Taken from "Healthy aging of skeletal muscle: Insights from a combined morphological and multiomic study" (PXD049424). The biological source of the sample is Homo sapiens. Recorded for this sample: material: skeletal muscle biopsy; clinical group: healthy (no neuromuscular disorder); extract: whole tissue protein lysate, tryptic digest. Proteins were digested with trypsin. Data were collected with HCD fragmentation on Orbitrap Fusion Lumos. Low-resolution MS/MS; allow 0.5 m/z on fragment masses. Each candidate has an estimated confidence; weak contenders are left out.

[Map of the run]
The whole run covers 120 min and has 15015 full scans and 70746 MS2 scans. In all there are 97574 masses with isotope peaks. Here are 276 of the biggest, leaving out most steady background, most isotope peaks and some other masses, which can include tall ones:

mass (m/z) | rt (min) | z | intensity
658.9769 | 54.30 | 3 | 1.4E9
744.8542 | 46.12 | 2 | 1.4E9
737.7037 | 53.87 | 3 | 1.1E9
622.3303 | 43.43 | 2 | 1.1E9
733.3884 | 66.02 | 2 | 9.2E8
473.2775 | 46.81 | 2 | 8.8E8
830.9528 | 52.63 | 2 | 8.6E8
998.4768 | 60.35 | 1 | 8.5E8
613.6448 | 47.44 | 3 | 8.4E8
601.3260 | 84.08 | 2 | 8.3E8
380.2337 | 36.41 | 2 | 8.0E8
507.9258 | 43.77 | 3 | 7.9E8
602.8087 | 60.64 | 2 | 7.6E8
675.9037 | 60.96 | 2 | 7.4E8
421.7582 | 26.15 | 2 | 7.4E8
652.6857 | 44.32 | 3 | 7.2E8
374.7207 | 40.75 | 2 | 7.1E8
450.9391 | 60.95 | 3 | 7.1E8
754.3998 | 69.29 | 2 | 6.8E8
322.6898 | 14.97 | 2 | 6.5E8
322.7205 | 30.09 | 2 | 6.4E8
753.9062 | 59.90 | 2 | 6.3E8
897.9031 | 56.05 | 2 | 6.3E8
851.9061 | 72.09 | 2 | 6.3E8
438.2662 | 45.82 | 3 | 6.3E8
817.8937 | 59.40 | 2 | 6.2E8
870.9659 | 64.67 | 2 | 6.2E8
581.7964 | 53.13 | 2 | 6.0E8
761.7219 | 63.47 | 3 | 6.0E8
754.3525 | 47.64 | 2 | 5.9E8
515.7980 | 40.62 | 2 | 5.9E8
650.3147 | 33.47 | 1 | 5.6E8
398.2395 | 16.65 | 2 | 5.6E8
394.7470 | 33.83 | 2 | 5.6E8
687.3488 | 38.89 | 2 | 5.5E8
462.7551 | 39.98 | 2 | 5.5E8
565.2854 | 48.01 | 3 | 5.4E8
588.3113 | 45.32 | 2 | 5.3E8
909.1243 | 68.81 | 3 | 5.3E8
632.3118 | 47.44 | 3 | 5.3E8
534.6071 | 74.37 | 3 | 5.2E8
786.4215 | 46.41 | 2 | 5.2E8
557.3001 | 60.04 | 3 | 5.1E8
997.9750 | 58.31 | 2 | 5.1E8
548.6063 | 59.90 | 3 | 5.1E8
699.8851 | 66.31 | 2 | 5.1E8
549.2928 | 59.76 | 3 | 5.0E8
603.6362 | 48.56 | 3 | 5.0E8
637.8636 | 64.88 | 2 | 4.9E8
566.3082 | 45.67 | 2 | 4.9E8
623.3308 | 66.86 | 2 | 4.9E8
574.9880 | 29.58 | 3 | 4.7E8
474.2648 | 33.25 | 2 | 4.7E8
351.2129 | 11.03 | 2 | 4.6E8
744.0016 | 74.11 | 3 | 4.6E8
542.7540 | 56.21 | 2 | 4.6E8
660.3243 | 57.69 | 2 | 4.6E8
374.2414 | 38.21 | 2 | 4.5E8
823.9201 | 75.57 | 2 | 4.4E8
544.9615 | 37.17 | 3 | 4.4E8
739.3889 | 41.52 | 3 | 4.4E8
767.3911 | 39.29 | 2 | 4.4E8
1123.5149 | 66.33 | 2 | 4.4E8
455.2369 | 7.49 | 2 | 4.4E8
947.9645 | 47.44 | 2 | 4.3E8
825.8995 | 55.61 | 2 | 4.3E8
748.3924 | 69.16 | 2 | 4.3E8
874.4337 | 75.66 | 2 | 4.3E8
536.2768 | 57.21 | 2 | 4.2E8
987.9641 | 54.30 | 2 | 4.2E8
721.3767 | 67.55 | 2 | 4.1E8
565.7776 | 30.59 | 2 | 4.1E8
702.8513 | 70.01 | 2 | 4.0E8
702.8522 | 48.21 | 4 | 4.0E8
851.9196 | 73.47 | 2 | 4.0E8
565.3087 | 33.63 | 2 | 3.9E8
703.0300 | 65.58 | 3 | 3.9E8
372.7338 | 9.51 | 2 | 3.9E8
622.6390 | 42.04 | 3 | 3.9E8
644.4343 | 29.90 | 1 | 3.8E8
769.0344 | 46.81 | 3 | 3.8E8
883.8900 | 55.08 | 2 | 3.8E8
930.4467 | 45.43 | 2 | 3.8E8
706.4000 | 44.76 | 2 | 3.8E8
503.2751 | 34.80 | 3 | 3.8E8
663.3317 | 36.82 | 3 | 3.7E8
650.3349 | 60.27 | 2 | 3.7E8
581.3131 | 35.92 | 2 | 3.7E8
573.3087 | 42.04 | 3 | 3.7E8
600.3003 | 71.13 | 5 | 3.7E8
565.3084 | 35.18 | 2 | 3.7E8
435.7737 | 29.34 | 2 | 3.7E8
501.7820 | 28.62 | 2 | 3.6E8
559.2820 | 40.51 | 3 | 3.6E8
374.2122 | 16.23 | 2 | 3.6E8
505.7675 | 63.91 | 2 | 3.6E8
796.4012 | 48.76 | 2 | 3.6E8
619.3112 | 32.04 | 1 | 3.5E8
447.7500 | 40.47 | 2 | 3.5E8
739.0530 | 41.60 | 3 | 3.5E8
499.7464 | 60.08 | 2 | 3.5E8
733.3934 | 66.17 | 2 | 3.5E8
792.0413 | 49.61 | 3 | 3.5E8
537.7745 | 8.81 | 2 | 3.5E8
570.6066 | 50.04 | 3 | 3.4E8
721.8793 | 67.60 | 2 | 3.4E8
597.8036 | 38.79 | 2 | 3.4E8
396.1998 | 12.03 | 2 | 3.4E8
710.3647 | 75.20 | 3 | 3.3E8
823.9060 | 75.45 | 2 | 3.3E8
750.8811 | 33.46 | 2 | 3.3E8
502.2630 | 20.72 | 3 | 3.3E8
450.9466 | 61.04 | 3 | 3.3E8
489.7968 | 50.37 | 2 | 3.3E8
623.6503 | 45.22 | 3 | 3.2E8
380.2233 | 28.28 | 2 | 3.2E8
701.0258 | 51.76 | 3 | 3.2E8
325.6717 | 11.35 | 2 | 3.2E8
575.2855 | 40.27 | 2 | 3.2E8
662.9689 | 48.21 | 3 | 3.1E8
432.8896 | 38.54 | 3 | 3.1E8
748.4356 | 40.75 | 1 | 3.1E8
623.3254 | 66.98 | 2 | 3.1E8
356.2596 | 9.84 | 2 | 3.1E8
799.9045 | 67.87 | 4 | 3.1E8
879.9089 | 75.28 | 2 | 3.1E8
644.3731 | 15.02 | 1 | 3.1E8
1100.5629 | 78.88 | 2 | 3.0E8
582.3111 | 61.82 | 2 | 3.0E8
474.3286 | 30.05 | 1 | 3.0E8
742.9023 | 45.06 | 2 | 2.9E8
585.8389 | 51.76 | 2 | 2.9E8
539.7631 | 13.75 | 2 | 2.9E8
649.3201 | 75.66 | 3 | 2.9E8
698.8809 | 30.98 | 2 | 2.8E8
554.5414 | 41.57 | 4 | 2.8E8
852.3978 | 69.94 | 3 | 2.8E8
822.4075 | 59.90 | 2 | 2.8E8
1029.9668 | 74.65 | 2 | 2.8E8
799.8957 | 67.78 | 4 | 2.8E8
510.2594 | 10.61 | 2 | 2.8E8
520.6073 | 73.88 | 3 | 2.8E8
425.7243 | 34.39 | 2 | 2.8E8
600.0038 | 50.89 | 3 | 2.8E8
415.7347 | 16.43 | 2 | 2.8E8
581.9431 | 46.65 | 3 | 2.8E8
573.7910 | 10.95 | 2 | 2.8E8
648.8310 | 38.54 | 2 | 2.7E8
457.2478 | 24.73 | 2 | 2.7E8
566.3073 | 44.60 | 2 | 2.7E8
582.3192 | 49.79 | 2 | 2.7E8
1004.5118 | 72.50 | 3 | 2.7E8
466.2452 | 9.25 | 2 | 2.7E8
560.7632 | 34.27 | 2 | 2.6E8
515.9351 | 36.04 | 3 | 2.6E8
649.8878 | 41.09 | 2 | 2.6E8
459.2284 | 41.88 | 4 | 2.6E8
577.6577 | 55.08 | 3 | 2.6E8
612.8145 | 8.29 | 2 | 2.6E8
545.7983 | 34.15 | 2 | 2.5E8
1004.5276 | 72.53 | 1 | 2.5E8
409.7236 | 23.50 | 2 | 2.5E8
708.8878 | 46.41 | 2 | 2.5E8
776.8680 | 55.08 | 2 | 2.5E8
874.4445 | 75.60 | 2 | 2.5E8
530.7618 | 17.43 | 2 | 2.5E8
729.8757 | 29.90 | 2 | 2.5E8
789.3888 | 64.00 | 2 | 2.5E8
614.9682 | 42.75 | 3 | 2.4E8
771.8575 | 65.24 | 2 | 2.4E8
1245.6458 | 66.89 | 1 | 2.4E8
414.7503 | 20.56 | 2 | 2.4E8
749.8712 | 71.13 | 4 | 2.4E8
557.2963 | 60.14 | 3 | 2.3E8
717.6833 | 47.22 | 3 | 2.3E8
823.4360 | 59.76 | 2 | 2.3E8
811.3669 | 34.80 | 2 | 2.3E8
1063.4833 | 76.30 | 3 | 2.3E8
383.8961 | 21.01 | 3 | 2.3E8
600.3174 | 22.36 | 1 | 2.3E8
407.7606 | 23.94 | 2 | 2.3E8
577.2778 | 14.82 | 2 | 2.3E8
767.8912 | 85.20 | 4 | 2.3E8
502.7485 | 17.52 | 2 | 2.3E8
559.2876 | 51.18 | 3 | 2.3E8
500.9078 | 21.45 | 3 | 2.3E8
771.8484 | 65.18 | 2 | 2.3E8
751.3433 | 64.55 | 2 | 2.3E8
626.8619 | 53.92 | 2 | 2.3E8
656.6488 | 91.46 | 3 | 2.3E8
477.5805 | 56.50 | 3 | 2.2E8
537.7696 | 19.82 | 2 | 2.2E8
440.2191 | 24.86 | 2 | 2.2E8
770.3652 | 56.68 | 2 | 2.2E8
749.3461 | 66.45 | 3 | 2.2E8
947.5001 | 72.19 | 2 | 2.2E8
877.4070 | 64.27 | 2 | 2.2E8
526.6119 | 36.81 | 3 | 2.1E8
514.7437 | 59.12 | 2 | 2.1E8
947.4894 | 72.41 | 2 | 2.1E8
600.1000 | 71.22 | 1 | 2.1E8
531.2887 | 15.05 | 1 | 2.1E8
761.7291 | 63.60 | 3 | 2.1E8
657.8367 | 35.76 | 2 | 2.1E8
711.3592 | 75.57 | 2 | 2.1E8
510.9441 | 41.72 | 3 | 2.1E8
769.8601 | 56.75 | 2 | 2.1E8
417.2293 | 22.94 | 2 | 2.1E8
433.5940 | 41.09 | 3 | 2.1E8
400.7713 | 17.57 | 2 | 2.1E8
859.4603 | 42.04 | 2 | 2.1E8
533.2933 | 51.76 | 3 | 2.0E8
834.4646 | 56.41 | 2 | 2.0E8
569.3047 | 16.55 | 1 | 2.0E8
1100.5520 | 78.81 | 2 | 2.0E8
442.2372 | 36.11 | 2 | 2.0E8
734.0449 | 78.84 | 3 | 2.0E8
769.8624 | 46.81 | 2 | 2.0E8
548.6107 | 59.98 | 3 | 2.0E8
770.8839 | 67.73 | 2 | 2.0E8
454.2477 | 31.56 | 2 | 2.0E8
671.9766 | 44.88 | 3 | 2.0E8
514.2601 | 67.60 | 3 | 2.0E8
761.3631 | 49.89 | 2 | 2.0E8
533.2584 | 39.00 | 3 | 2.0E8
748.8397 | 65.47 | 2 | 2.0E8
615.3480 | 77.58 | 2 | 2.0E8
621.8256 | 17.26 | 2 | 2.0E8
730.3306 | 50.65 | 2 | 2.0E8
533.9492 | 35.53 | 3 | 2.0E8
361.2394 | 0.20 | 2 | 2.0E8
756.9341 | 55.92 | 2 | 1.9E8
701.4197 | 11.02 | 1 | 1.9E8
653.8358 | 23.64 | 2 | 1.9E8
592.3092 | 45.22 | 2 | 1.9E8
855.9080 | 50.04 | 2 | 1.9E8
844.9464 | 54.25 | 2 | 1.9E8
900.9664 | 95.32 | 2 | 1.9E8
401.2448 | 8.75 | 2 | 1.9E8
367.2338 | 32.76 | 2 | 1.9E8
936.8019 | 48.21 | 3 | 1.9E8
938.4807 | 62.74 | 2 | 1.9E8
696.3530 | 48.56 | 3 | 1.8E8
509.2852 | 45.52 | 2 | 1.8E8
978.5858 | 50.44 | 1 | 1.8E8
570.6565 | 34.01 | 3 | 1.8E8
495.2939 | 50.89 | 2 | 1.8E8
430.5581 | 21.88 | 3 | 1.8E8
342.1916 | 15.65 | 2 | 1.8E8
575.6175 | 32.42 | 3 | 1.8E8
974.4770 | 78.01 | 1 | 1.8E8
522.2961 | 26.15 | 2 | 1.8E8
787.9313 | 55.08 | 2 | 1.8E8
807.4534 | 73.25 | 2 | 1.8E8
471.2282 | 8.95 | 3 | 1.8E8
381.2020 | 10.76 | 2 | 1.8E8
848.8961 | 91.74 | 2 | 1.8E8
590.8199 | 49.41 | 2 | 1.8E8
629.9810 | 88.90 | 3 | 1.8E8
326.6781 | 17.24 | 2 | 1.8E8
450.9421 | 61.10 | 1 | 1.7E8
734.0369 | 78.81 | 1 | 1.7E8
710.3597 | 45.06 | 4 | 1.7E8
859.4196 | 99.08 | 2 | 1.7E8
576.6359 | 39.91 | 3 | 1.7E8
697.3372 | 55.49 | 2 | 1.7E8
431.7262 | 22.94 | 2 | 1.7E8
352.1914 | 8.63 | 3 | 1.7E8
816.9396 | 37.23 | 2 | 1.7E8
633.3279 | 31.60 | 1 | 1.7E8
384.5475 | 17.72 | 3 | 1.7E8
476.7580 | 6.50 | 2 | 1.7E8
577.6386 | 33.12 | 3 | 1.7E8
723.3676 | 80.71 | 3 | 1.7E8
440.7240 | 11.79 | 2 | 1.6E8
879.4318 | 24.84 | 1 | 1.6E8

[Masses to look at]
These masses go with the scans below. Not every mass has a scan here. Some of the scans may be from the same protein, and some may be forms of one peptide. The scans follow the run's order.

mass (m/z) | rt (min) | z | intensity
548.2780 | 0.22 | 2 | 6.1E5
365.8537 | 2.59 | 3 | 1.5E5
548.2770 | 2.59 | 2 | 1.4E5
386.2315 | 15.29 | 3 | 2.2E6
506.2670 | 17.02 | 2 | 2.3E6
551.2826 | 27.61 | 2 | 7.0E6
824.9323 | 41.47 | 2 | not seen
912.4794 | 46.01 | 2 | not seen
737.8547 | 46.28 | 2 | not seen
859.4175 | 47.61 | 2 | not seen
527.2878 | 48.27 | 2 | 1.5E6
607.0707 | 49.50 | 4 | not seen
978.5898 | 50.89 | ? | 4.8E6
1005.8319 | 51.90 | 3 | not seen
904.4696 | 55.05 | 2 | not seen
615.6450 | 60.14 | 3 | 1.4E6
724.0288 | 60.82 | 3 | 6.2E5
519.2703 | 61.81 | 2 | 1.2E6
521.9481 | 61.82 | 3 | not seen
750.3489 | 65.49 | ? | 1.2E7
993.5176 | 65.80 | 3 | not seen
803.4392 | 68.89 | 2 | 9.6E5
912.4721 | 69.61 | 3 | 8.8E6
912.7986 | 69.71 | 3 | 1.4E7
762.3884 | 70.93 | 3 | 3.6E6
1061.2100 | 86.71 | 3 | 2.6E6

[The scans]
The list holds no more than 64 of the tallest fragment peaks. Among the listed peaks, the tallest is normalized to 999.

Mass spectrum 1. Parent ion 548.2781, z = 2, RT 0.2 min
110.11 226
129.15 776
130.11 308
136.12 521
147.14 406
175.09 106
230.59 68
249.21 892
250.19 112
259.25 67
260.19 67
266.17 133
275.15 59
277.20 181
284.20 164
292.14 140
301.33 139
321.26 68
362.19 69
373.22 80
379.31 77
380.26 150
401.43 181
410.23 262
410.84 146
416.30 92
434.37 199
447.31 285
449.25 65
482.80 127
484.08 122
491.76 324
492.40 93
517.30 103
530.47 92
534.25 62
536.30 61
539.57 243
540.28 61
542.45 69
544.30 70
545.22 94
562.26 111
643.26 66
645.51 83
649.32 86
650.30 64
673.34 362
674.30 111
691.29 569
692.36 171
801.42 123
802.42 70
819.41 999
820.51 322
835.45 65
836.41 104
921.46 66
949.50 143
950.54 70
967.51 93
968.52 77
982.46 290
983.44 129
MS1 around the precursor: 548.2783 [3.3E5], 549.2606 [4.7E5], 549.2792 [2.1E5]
Potential peptides:
- LYKEDYHK - high, 99%
Source protein: Nebulin (NEB, P20929)
What each peak is:
y6 819.41
a2 249.21
y1-H2O 129.15
y5 691.29
imm Y 136.12
y1 147.14
y7++ 491.76
y6 13C 820.51
y7 982.46
y3 447.31
y6++ 410.23
precursor-H2O++ 539.57
imm H 110.11
b2 277.20
y5 13C 692.36
y2 284.20
b7 949.50
y2-H2O 266.17
y7 13C 983.44
y6-H2O 801.42
y4 562.26
b4-NH3 517.30
y4-NH3 545.22
b5 649.32
y4-H2O 544.30
b7 13C 950.54
b2-H2O 259.25
a7 921.46
b4 534.25

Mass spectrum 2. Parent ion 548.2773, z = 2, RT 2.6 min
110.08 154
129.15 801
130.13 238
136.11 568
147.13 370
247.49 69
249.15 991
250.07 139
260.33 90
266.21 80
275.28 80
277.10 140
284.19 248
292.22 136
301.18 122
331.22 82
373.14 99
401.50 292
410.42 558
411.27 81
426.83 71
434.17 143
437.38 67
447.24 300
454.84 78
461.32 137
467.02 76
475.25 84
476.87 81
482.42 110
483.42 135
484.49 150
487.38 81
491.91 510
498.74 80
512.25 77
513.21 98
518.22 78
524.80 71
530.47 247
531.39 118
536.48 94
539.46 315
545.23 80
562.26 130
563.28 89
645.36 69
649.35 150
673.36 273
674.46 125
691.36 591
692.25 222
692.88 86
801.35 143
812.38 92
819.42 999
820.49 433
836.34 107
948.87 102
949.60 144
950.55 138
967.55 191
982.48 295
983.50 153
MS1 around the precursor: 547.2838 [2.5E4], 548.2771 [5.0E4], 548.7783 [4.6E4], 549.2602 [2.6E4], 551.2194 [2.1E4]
The same precursor as scan 1, but 2 min later. The peaks in common include that scan's y2, y3, y4, y5, y6, y6++, y7 and y7++.
Potential peptides:
- LYKEDYHK - high, 99%
Source protein: Nebulin (NEB, P20929)
What each peak is:
y6 819.42
a2 249.15
y1-H2O 129.15
y5 691.36
imm Y 136.11
y6++ 410.42
y7++ 491.91
y6 13C 820.49
y1 147.13
precursor-H2O++ 539.46
y3 447.24
y7 982.48
y5-H2O 673.36
y2 284.19
y5 13C 692.25
imm H 110.08
y7 13C 983.50
b5 649.35
b7 949.60
b2 277.10
y4 562.26
y5-H2O 13C 674.46
b6 812.38
y4-NH3 545.23
y2-H2O 266.21

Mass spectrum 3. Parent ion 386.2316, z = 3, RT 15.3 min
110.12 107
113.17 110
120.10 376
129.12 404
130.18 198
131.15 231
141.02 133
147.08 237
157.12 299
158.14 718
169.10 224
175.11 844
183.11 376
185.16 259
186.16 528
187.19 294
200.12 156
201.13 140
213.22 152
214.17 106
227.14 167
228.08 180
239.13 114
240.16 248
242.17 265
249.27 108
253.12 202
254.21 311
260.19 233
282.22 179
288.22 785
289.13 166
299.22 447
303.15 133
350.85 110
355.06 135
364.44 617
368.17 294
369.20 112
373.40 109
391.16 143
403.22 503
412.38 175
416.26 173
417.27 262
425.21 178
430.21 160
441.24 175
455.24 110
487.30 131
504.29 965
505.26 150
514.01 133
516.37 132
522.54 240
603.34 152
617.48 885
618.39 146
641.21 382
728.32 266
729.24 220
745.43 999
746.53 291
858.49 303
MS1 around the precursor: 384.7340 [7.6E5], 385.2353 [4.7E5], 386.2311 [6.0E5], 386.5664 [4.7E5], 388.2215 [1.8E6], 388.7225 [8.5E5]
Potential peptides:
- INALQISNKR - high, 99%
Source protein: Nebulin (NEB, P20929)
What each peak is:
y6 745.43
y4 504.29
y5 617.48
y1 175.11
y1-NH3 158.14
b3 299.22
y7 858.49
y1-H2O 157.12
y6 13C 746.53
y3 417.27
y9++ 522.54
b2 228.08
y7++ 430.21
a2 200.12
y4 13C 505.26
y5 13C 618.39
y2 303.15
y4-NH3 487.30
y6++ 373.40

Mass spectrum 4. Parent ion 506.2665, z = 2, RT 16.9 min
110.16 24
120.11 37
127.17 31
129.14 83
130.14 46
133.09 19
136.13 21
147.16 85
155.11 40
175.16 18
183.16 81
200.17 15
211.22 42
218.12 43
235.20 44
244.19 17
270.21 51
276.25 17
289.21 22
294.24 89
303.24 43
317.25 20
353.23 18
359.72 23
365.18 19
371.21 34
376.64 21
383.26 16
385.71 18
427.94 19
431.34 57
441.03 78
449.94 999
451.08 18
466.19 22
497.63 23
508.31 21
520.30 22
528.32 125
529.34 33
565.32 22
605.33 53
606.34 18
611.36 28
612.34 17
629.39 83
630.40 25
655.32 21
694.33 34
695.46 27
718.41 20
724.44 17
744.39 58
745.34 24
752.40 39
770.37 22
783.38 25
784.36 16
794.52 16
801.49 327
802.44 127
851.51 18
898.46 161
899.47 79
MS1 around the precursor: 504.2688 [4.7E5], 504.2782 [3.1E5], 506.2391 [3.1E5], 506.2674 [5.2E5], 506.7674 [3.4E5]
Potential peptides:
- LPGDTPHFK - high, 99%
Source protein: Nebulin (NEB, P20929)
What each peak is:
y8++ 449.94
y7 801.49
y8 898.46
y7 13C 802.44
y4 528.32
y2 294.24
y1 147.16
y5 629.39
y1-H2O 129.14
a2 183.16
y8 13C 899.47
y6 744.39
y3 431.34
b2 211.22
imm F 120.11
y4 13C 529.34
y5-H2O 611.36
y7-H2O 783.38
y5 13C 630.40
y6 13C 745.34
imm H 110.16
b5-H2O 466.19
b7 718.41
b4 383.26

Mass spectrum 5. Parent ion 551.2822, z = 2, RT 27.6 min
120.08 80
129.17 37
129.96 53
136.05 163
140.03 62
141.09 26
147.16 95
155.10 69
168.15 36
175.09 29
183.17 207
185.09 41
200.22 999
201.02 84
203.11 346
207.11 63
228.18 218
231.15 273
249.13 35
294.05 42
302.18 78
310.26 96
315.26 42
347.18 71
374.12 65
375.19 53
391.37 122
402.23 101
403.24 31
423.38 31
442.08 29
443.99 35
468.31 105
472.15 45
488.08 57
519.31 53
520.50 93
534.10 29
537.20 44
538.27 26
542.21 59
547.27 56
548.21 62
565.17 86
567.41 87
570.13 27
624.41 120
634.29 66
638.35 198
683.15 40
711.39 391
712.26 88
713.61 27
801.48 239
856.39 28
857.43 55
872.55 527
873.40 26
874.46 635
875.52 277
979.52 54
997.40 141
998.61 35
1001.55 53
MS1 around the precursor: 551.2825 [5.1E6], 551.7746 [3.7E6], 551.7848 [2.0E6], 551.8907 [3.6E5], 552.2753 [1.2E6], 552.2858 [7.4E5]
Potential peptides:
- NLYSSNLYK - high, 99%
Source protein: Nebulin (NEB, P20929)
What each peak is:
a2 200.22
y7 874.46
y6 711.39
y7 13C 875.52
b2 228.18
imm Y 136.05
b3 391.37
y5 624.41
y2 310.26
y1 147.16
y6 13C 712.26
b5 565.17
b3-NH3 374.12
b5-NH3 548.21
b5-H2O 547.27
y7-NH3 857.43
y4-H2O 519.31
y1-H2O 129.17
y3 423.38
y7-H2O 856.39

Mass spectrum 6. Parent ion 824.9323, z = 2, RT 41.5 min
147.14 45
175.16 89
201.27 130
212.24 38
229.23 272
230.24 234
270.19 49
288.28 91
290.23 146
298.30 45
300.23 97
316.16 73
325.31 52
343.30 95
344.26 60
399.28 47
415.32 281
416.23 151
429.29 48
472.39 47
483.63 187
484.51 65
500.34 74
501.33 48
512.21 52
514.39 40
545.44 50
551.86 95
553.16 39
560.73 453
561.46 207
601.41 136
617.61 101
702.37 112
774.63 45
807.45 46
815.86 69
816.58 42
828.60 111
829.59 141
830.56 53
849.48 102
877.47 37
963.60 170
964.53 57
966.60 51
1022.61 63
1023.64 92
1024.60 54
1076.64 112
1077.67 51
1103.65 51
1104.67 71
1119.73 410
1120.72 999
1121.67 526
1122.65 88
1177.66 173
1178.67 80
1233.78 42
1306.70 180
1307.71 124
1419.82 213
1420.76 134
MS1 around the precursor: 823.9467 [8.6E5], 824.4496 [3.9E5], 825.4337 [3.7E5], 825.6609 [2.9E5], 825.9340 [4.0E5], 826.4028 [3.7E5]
Potential peptides:
- TKIETLNFTPVDDR - high, 99%
Source protein: Nebulin (NEB, P20929)
What each peak is:
b2 230.24
y12 1419.82
y11 1306.70
y10 1177.66
y8 963.60
y2 290.23
y5 601.41
y12 13C 1420.76
y11 13C 1307.71
y6 702.37
y9 1076.64
y7 849.48
b3 343.30
y1 175.16
y10 13C 1178.67
y8 13C 964.53
b3-H2O 325.31
y9 13C 1077.67
a5 545.44
b4 472.39
y13++ 774.63
b2-H2O 212.24

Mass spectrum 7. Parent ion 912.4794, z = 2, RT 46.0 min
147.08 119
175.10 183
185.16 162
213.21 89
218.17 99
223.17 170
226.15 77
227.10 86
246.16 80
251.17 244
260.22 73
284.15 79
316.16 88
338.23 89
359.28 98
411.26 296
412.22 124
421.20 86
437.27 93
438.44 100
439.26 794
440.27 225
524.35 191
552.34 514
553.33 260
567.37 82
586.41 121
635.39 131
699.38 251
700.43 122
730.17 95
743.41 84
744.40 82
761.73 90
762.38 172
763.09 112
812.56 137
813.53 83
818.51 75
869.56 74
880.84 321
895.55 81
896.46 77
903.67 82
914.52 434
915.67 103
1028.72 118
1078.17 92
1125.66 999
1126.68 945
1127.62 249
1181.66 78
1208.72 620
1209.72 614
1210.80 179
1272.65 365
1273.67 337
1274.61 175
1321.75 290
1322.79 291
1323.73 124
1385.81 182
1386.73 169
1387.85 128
Potential peptides:
- TSIHIM[Oxidation]PDTPEINLAR - fairly high, 90%
Source protein: Nebulin (NEB, P20929)
What each peak is:
y10 1125.66
b4 439.26
b5 552.34
y11 1272.65
y11 13C 1273.67
a4 411.26
b6 699.38
b4 13C 440.27
a5 524.35
y1 175.10
y12 1385.81
y13++ 762.38
y12 13C 1386.73
y7 812.56
b6 13C 700.43
y5 586.41
y3 359.28
b4-H2O 421.20
y7 13C 813.53
precursor-H2O++ 903.67
y8-H2O 895.55
y2 246.16
b3-H2O 284.15
y14++ 818.51

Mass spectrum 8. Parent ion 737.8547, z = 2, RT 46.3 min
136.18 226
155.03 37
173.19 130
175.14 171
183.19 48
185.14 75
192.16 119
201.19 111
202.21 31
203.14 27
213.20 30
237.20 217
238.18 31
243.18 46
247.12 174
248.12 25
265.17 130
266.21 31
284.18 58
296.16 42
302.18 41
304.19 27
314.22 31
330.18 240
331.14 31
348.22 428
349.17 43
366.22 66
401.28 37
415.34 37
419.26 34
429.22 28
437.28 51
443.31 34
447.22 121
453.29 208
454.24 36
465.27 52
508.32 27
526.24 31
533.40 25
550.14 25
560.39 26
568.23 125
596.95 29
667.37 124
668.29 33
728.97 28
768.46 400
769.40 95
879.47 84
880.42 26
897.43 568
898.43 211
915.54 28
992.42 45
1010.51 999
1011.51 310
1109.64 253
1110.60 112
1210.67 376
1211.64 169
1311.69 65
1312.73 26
Potential peptides:
- YTTVLETVDYDR - high, 99%
Source protein: Nebulin (NEB, P20929)
What each peak is:
y8 1010.51
y7 897.43
b3-H2O 348.22
y6 768.46
y10 1210.67
y8 13C 1011.51
y9 1109.64
a2 237.20
y7 13C 898.43
y3 453.29
b2-H2O 247.12
y1 175.14
y10 13C 1211.64
b2 265.17
y4 568.23
y5 667.37
b4-H2O 447.22
y9 13C 1110.60
y6 13C 769.40
y7-H2O 879.47
b3 366.22
y11 1311.69
b4 465.27
a4 437.28
y8-H2O 992.42
y3 13C 454.24
y5 13C 668.29
precursor-H2O++ 728.97
b5-H2O 560.39
y11 13C 1312.73

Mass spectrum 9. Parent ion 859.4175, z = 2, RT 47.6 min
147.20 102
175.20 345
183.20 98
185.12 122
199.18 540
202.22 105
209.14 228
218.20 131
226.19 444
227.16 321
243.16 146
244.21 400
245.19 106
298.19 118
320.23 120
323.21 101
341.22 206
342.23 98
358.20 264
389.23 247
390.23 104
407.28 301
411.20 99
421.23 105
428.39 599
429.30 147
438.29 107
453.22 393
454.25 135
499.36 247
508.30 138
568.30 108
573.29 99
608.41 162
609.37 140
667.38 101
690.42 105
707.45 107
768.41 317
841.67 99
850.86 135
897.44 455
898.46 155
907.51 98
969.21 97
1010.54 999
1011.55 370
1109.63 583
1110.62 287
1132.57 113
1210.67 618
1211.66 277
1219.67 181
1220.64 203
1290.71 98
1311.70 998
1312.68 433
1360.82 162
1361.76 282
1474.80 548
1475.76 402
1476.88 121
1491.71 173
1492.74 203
Compared with scan 8, this peptide measures about 243.13 Da heavier. Recurring here: scan 8's y4, y5, y6, y7, y8, y9, y10 and y11. Shifted by that mass: that scan's b2 to 508.30 (b4 here), b3 to 609.37 (b5 here).
Potential peptides:
- DKYTTVLETVDYDR - high, 99%
Source protein: Nebulin (NEB, P20929)
What each peak is:
y8 1010.54
y11 1311.70
y10 1210.67
y9 1109.63
y12 1474.80
y7 897.44
b2-H2O 226.19
y11 13C 1312.68
y12 13C 1475.76
b2 244.21
y3 453.22
y8 13C 1011.55
y1 175.20
y6 768.41
b3 407.28
y9 13C 1110.62
y10 13C 1211.66
b3-H2O 389.23
y7 13C 898.46
b5 609.37
b4 508.30
y3 13C 454.25
b10-H2O 1132.57
y4 568.30
b6-H2O 690.42
y5 667.38

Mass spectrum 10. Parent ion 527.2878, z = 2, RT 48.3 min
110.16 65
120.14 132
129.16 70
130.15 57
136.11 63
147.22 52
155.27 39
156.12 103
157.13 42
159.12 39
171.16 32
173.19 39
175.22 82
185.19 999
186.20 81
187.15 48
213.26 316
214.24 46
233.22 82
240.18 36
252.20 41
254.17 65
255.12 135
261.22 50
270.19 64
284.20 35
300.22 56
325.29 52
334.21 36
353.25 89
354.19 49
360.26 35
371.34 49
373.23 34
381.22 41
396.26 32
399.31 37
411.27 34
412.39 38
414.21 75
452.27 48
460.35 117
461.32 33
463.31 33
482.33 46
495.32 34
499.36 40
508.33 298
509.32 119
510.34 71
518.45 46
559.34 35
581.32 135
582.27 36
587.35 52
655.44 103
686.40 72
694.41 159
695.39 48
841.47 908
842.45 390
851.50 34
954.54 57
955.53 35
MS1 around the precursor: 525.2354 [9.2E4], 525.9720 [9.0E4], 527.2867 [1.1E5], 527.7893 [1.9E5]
Potential peptides:
- VIGEFPGVVH - high, 99%
Source protein: Nebulin (NEB, P20929)
What each peak is:
a2 185.19
y8 841.47
y8 13C 842.45
b2 213.26
y5 508.33
y2 255.12
imm F 120.14
y5 13C 509.32
y6 655.44
y1 156.12
imm H 110.16
b3 270.19
y9 954.54
a4 371.34
b4-H2O 381.22
b3-H2O 252.20
b4 399.31
y9 13C 955.53
y4 411.27

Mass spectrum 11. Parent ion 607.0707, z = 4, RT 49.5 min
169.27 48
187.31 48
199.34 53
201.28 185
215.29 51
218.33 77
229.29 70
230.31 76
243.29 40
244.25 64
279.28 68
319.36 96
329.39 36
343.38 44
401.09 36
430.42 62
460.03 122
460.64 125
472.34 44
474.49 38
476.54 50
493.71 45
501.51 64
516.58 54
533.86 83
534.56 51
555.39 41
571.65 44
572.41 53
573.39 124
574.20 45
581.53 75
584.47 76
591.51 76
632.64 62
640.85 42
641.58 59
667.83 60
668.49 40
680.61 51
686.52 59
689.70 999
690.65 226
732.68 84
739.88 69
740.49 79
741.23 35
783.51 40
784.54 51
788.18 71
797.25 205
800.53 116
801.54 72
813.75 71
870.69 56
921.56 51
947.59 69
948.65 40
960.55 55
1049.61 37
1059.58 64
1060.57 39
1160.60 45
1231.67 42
Relative to scan 6, this peptide measures about 776.40 Da heavier. Shared peaks include scan 6's b2, b3 and b4.
Potential peptides:
- TKIETLNFTPVDDRVDYVTAK - high, 99%
Source protein: Nebulin (NEB, P20929)
What each peak is:
y12++ 689.70
y2-NH3 201.28
b5 or b10++ 573.39
y12+++ 460.03
b7 800.53
y3 319.36
y9++ 533.86
y2 218.33
b2 230.31
y10++ 591.51
y5 581.53
b7 13C 801.54
y14++ 813.75
b8 947.59
b6 686.52
y15++ 870.69
b3 343.38
b4 472.34
b6-H2O 668.49
b8 13C 948.65

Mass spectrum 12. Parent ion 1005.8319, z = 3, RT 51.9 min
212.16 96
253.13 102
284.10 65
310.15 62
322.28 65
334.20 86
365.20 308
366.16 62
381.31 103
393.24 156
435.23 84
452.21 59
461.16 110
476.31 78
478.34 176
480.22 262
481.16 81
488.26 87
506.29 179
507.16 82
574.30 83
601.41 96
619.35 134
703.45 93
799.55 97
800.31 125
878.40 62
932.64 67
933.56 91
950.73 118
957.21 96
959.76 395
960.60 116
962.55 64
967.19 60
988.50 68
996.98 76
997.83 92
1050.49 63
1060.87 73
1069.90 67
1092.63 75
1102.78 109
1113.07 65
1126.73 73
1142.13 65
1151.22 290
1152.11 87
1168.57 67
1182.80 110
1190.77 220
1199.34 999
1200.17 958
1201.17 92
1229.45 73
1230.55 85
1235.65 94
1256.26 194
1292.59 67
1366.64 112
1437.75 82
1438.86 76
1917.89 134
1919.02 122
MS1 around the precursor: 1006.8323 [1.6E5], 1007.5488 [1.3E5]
Potential peptides:
- ATGYILPPDAVPFVHAHHC[Carbamidomethyl]NDVQSELK - fairly high, 90%
Source protein: Nebulin (NEB, P20929)
What each peak is:
y21++ 1199.34
y16++ 959.76
a4 365.20
b5 506.29
a5 478.34
b4 393.24
b6 619.35
y16 1917.89
y16 13C 1919.02
y11 1366.64
b26+++ 957.21
b3-H2O 212.16
b6-H2O 601.41
y6 703.45
b5-H2O 488.26
b5 13C 507.16
y12 1437.75
y4 476.31
y12 13C 1438.86
y9 1092.63
y10 1229.45
y8 932.64
b18++ 962.55
b6++ 310.15

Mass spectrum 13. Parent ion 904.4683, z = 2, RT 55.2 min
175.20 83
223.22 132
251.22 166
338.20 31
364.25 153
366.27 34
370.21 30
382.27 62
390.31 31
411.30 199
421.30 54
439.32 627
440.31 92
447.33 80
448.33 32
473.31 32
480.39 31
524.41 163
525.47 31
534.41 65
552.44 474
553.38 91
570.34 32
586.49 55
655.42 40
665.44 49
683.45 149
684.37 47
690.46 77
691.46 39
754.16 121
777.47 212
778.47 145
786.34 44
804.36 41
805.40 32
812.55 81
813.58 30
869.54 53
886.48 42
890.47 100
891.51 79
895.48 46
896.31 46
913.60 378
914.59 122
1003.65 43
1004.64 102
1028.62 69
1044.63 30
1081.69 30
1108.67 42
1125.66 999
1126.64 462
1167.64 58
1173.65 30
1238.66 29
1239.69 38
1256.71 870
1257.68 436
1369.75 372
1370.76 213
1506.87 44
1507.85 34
Against scan 7, this peptide measures about 16.02 Da lighter. Recurring here: scan 7's b4, b5, y1, y5, y7 and y10. Moved by the same mass, divided by the ion's charge: that scan's b6 to 683.45, y11 to 1256.71, y12 to 1369.75, y13++ to 754.16.
Potential peptides:
- TSIHIMPDTPEINLAR - high, 99%
Source protein: Nebulin (NEB, P20929)
What each peak is:
y10 1125.66
y11 1256.71
b4 439.32
b5 552.44
y10 13C 1126.64
y11 13C 1257.68
y8 913.60
y12 1369.75
y12 13C 1370.76
a4 411.30
a5 524.41
b6 683.45
y8 13C 914.59
y13++ 754.16
b4 13C 440.31
b5 13C 553.38
y1 175.20
y7 812.55
y9 1028.62
b5-H2O 534.41
y5 586.49
b4-H2O 421.30
b6-H2O 665.44
b6 13C 684.37
b8 895.48
y13 1506.87
y10-NH3 1108.67
a6 655.42
y11-NH3 1239.69
y13 13C 1507.85
y4 473.31
y7 13C 813.58
y11-H2O 1238.66

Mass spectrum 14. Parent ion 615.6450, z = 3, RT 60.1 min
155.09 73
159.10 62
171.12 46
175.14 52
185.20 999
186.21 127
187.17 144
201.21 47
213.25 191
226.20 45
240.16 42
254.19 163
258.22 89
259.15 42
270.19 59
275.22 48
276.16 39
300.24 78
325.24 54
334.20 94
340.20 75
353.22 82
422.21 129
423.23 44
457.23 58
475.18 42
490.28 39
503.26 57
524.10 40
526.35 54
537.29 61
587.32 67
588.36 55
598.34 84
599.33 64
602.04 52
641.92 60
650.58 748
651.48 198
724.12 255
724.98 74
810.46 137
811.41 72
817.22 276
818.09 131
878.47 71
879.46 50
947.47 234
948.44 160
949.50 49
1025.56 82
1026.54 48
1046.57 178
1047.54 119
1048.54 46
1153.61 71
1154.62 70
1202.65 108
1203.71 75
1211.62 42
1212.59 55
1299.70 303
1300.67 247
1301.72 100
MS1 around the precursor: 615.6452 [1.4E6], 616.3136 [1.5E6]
Relative to scan 10, the neutral mass is about 791.35 Da heavier. The peaks in common include that scan's b2 and b3. Moved by the same mass: that scan's y1 to 947.47 (y7 here), y2 to 1046.57 (y8 here), y4 to 1202.65 (y10 here), y5 to 1299.70 (y11 here).
Potential peptides:
- VIGEFPGVVHC[Carbamidomethyl]LDFQK - fairly high, 90%
Source protein: Nebulin (NEB, P20929)
What each peak is:
a2 185.20
y11++ 650.58
y11 1299.70
y14++ 817.22
y12++ 724.12
y11 13C 1300.67
y7 947.47
b2 213.25
y8 1046.57
y7 13C 948.44
y6 810.46
y3 422.21
y8 13C 1047.54
y10 1202.65
y2-NH3 258.22
b11++ 598.34
y10 13C 1203.71
y6 13C 811.41
y4 537.29
b3 270.19
y10++ 602.04
y2 275.22
y3 13C 423.23
y8++ 524.10

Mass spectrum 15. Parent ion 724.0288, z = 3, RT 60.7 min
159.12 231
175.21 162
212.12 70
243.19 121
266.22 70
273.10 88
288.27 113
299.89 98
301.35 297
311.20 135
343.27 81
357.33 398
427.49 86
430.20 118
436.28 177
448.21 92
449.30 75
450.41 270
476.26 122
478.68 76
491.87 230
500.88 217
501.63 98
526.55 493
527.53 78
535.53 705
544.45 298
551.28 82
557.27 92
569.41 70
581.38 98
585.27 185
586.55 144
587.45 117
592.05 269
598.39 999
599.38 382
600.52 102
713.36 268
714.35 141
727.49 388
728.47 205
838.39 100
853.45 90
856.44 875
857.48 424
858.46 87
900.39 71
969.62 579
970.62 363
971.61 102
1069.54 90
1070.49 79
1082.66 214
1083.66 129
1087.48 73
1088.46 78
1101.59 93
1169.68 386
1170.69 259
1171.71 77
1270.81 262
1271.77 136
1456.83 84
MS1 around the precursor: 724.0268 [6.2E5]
Potential peptides:
- HYFHQ[Deamidated]WTSLLEEPNVIR - low, 50%
- HYFHQWTSLLEEPNVIR selected as M+1 - very low, 35%
- another sequence or form - very low, 15%
Source protein: Nebulin (NEB, P20929)
What each peak is (first sequence):
y5 598.39
y7 856.44
y8 969.62
y7 13C 857.48
y6 727.49
y10 1169.68
y5 13C 599.38
y8 13C 970.62
b11-H2O++ 713.36
y11 1270.81
y10 13C 1170.69
imm W 159.12
y9 1082.66
y6 13C 728.47
b4 585.27
y1 175.21
y11 13C 1271.77
y9 13C 1083.66
b3-H2O 430.20
y2 288.27
y7-H2O 838.39
y5++ 299.89
y5-NH3 581.38
b3 448.21
a4 or b13+++ 557.27
a2 273.10
y12 1456.83
b8 1088.46
b6 900.39

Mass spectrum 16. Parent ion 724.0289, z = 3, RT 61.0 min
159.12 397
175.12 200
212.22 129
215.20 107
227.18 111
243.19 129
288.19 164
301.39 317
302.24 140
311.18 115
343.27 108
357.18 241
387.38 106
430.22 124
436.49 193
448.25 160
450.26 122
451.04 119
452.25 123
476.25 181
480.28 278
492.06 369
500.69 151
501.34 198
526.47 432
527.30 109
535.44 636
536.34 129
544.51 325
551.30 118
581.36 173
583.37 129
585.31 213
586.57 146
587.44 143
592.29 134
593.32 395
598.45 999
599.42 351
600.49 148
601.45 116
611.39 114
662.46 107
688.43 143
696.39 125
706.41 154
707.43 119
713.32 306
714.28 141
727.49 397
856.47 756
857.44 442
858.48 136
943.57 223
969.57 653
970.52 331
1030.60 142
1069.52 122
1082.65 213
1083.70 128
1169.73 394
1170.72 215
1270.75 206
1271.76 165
Potential peptides:
- HYFHQWTSLLEEPNVIR selected as M+1 - medium, 75%
- another sequence or form - very low, 25%
Source protein: Nebulin (NEB, P20929), if the peptide is right
What each peak is:
y5 598.45
y7 856.47
y8 969.57
b8-H2O++ 535.44
y7 13C 857.44
y6 727.49
imm W 159.12
y10 1169.73
y5 13C 599.42
y8 13C 970.52
b8++ 544.51
b5 713.32
b5++ 357.18
y10 13C 1170.72
b4 585.31
y9 1082.65
y11 1270.75
y1 175.12
y4 501.34
y5-NH3 581.36
y11 13C 1271.76
y2 288.19
b3 448.25
b7++ 500.69
b5 13C 714.28
y9 13C 1083.70
b5-NH3 696.39
b3-H2O 430.22
b8-H2O 1069.52
b6++ 450.26
y3 387.38

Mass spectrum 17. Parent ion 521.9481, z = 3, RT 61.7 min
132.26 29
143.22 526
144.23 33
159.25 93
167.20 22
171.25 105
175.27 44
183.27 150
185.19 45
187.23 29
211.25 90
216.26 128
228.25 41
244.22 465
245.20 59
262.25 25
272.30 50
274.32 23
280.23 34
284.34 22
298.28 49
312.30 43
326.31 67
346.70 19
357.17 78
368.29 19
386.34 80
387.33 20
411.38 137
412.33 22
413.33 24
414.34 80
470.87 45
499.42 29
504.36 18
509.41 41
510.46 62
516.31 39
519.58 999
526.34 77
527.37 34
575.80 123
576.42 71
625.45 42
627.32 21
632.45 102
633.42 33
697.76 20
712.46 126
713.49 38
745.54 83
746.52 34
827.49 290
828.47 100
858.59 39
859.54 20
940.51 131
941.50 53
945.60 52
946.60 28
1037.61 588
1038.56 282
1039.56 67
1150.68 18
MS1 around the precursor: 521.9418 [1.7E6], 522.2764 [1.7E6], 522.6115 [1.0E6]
Potential peptides:
- GIGWIPLDSVDHVR - high, 99%
Source protein: Nebulin (NEB, P20929)
What each peak is:
y9++ 519.58
y9 1037.61
a2 143.22
y7 827.49
y3 411.38
y8 940.51
y6 712.46
y10++ 575.80
b2 171.25
y7 13C 828.47
imm W 159.25
a4 386.34
y4 526.34
y8 13C 941.50
y1 175.27
y5 625.45
b3 228.25
y6 13C 713.49
a5 499.42
y2 274.32
y3 13C 412.33
y10 1150.68

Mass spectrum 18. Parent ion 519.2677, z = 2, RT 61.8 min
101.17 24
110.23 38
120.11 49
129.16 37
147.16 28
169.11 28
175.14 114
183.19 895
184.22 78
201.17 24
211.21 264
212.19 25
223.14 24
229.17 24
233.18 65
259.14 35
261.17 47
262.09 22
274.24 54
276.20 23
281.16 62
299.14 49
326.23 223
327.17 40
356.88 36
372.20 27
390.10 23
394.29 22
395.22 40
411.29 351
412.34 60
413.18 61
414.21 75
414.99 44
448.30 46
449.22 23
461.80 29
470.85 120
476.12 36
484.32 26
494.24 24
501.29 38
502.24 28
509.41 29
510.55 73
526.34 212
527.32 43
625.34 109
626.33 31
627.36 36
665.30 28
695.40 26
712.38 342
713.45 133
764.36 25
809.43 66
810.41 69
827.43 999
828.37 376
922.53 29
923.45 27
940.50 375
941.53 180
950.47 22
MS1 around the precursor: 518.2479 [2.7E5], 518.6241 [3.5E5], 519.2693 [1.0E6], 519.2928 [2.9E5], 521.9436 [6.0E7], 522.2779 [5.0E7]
Against scan 17, the neutral mass is about 526.30 Da lighter. Shared peaks include that scan's y1, y2, y3, y4, y5, y6, y7 and y8.
Potential peptides:
- PLDSVDHVR - fairly high, 90%
Source protein: Nebulin (NEB, P20929)
What each peak is:
y7 827.43
a2 183.19
y7 13C 828.37
y8 940.50
y3 411.29
y6 712.38
b2 211.21
b3 326.23
y4 526.34
y8 13C 941.53
y6 13C 713.45
y8++ 470.85
y1 175.14
y5 625.34
y7++ 414.21
y7-NH3 810.41
y7-H2O 809.43
b4 413.18
y3 13C 412.34
y2 274.24
y4 13C 527.32
b4-H2O 395.22
imm H 110.23
b6 627.36
y5 13C 626.33
y8-H2O 922.53
a5 484.32
y6-NH3 695.40
b7 764.36
b5-H2O 494.24
y3-NH3 394.29

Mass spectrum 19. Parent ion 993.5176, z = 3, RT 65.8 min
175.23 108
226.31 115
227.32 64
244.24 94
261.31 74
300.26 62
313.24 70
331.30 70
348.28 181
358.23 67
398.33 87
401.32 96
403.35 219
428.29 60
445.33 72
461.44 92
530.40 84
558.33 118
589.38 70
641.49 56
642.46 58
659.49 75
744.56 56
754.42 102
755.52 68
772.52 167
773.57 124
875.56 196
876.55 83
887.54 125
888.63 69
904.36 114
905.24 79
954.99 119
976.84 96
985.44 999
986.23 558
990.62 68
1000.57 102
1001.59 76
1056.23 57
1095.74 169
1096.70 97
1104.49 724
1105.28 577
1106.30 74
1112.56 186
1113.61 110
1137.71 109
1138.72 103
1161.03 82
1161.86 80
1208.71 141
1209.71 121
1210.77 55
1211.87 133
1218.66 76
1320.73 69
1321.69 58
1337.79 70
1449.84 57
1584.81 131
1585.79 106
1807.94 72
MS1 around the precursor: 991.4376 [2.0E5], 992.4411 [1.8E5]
Potential peptides:
- DKSNITIPSDTPEMLQAHINALQISNK - high, 99%
Source protein: Nebulin (NEB, P20929)
What each peak is:
y20++ 1104.49
y3 348.28
b7 772.52
y11 1208.71
y8 887.54
y11 13C 1209.71
y17++ 954.99
b5 558.33
y16++ 904.36
y10 1137.71
y9 1000.57
b2 244.24
y4 461.44
a5 530.40
y21++ 1161.03
y9 13C 1001.59
b6 659.49
y2 261.31
b4 445.33
b3-H2O 313.24
y5 589.38
y8 13C 888.63
b4-NH3 428.29
b6-NH3 642.46
y13 1449.84
b6-H2O 641.49
a7 744.56

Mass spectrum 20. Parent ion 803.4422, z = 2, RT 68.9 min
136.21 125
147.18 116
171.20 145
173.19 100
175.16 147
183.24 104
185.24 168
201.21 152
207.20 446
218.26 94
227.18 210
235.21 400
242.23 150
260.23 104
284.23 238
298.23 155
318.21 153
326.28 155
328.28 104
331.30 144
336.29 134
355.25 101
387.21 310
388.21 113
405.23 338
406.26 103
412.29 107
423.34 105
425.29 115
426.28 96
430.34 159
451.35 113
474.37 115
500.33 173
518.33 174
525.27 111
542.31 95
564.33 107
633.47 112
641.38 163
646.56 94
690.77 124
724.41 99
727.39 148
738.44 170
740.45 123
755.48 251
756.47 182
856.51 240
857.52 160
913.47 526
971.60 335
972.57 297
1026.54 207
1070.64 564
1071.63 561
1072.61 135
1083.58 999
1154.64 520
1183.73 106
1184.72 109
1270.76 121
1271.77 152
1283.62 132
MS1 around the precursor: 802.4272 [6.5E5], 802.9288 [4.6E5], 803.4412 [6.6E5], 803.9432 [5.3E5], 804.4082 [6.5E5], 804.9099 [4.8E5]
Potential peptides:
- SFTSIVDTPEVVLAK - high, 99%
Source protein: Nebulin (NEB, P20929)
What each peak is:
y10 1070.64
a2 207.20
b2 235.21
b4-H2O 405.23
y9 971.60
y7 755.48
y8 856.51
b5-H2O 518.33
y7-NH3 738.44
y6-NH3 641.38
y8 13C 857.52
y4 430.34
b3-H2O 318.21
y3 331.30
b3 336.29
y12 1270.76
y1 147.18
y4-H2O 412.29
y11 1183.73
b4 423.34
b4-H2O 13C 406.26
y2 218.26

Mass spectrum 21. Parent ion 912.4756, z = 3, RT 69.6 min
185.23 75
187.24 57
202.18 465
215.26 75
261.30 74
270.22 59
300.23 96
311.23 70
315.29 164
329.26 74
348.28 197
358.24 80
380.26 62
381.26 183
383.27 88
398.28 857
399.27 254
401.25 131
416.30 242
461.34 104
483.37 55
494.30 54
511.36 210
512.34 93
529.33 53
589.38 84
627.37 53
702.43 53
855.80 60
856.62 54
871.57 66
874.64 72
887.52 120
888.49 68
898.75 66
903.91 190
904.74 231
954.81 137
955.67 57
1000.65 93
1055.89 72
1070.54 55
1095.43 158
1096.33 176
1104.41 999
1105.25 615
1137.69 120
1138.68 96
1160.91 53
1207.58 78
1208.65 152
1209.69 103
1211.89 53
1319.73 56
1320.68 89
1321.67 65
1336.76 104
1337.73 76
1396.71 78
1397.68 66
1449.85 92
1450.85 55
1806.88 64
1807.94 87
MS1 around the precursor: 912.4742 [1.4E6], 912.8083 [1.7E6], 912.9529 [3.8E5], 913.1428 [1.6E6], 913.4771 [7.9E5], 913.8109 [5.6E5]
Relative to scan 19, the neutral mass is about 243.13 Da lighter. Recurring here: that scan's y9, y10, y11, y13, y16++, y17++, y20++ and y21++. Shifted by that mass: that scan's b4 to 202.18 (b2 here), b5 to 315.29 (b3 here), b6 to 416.30 (b4 here), b7 to 529.33 (b5 here).
Potential peptides:
- SNITIPSDTPEMLQAHINALQISNK - high, 99%
Source protein: Nebulin (NEB, P20929)
What each peak is:
y20++ 1104.41
b4-H2O 398.28
b2 202.18
b4 416.30
b5-H2O 511.36
y3 348.28
y16++ 903.91
b3 315.29
y11 1208.65
y17++ 954.81
y8 887.52
y10 1137.69
y4 461.34
y12 1336.76
y11 13C 1209.69
y10 13C 1138.68
y9 1000.65
y13 1449.85
y16 13C 1807.94
y5 589.38
y12 13C 1337.73
b2-NH3 185.23
y2 261.30
y19++ 1055.89
y8 13C 888.49
y16 1806.88
y15++ 855.80
y12-NH3 1319.73
y13 13C 1450.85
b5 529.33
y21++ 1160.91
y6 702.43

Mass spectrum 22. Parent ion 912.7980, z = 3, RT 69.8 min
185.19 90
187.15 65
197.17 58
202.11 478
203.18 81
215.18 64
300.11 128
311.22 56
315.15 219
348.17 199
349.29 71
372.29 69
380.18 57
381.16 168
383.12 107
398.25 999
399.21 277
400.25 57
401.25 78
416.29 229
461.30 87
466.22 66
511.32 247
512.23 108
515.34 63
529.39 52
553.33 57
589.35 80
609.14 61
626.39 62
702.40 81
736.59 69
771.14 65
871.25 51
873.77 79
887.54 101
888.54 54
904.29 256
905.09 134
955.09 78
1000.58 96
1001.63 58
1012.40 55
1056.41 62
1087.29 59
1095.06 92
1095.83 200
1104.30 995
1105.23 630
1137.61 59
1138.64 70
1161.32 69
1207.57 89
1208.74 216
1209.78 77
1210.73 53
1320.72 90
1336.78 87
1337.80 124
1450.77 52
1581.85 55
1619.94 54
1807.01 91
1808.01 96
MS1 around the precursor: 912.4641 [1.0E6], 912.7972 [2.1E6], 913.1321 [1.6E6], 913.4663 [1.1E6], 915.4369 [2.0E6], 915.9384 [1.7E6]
Compared with scan 21, this peptide measures about 0.97 Da heavier. Recurring here: that scan's y3, y4, y5, y6, y16++, y17++, y20++ and y21++.
Potential peptides:
- SNITIPSDTPEMLQAHIN[Deamidated]ALQISNK - low, 55%
- SNITIPSDTPEMLQ[Deamidated]AHINALQISNK - low, 40%
Source protein: Nebulin (NEB, P20929)
What each peak is (first sequence):
b4-H2O 398.25
y20++ 1104.30
b2 202.11
y16++ 904.29
b5-H2O 511.32
b4 416.29
b3 315.15
y20-H2O++ 1095.83
y3 348.17
y12 1337.80
b5-H2O 13C 512.23
b2-NH3 185.19
y12-NH3 1320.72
y4 461.30
y6 702.40
y5 589.35
y17++ 955.09
y21++ 1161.32
y19++ 1056.41
b6 626.39
b11-H2O 1137.61
y14 1581.85
y13 1450.77
b5 529.39

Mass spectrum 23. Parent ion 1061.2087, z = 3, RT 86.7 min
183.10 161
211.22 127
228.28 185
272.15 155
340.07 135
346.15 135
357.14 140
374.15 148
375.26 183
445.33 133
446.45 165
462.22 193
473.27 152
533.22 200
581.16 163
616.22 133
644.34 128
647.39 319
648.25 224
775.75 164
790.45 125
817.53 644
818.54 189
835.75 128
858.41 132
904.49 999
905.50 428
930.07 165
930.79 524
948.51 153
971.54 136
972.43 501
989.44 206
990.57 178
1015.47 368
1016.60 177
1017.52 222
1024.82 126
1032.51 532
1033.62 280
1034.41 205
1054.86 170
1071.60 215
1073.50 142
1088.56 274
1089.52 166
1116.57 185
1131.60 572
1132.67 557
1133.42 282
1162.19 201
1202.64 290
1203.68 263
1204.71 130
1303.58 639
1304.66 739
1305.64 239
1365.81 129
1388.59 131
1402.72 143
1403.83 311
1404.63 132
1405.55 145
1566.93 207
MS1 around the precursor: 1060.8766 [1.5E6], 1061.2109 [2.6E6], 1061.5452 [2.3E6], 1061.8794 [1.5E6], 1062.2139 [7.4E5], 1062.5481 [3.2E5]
Potential peptides:
- ENLQNYNLVTDTPLYVTAVQSGINASEVK selected as M+1 - fairly high, 85%
- another sequence or form - very low, 15%
Source protein: Nebulin (NEB, P20929)
What each peak is:
y9 904.49
b11 1304.66
y8 817.53
y13 1303.58
y11 1131.60
y10 1032.51
b16-H2O++ or y18-NH3++ 930.79
b8-NH3 972.43
y9 13C 905.50
y10-NH3 1015.47
y6 647.39
b26++ 1403.83
y12 1202.64
y10 13C 1033.62
b9 1088.56
y12 13C 1203.68
b11 13C 1305.64
b9-NH3 1071.60
b8 989.44
y5 533.22
y4 462.22
y8 13C 818.54
y2-H2O 228.28
y3 375.26
y10-NH3 13C 1016.60
precursor-H2O+++ 1054.86
b9 13C 1089.52
y18-H2O++ 930.07
b12 1405.55
y14 1402.72
b3 357.14
b8-H2O 971.54
b3-NH3 340.07
y4-NH3 445.33
b7-H2O 858.41
b12-NH3 1388.59

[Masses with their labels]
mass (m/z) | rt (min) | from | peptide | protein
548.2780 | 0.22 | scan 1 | LYKEDYHK | NEB
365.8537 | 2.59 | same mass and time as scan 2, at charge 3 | LYKEDYHK | NEB
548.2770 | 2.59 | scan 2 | LYKEDYHK | NEB
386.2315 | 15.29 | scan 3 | INALQISNKR | NEB
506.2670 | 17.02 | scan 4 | LPGDTPHFK | NEB
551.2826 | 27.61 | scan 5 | NLYSSNLYK | NEB
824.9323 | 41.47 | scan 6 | TKIETLNFTPVDDR | NEB
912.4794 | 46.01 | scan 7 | TSIHIM[Oxidation]PDTPEINLAR | NEB
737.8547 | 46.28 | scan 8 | YTTVLETVDYDR | NEB
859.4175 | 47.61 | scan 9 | DKYTTVLETVDYDR | NEB
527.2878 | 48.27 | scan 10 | VIGEFPGVVH | NEB
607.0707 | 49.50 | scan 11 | TKIETLNFTPVDDRVDYVTAK | NEB
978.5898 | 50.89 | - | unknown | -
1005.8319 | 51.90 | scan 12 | ATGYILPPDAVPFVHAHHC[Carbamidomethyl]NDVQSELK | NEB
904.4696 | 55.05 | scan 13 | TSIHIMPDTPEINLAR | NEB
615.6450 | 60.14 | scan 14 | VIGEFPGVVHC[Carbamidomethyl]LDFQK | NEB
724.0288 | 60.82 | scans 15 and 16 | HYFHQWTSLLEEPNVIR selected as M+1 (uncertain) | NEB, if the peptide is right
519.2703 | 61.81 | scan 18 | PLDSVDHVR | NEB
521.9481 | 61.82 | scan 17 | GIGWIPLDSVDHVR | NEB
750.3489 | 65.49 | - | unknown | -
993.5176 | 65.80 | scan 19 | DKSNITIPSDTPEMLQAHINALQISNK | NEB
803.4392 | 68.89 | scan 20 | SFTSIVDTPEVVLAK | NEB
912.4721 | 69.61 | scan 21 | SNITIPSDTPEMLQAHINALQISNK | NEB
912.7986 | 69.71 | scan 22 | SNITIPSDTPEMLQAHIN[Deamidated]ALQISNK (site uncertain) | NEB
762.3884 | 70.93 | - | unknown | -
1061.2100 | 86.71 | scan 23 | ENLQNYNLVTDTPLYVTAVQSGINASEVK selected as M+1 | NEB

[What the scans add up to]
- Scans 1, 2, 3, 4, 5, 6, 7, 8, 9, 10, 11, 12, 13, 14, 15, 17, 18, 19, 20, 21, 22 and 23: 19 peptides of Nebulin (NEB, P20929). These scans cover residues 4156-4170, 4188-4214, 4449-4458, 5648-5663, 5850-5870, 5924-5950, 5988-5995, 6064-6077, 6212-6227, 6271-6287, 6341-6369, 6379-6392, 6398-6406 and 6664-6672 of its 8525 residues. Scan 16 may belong here too.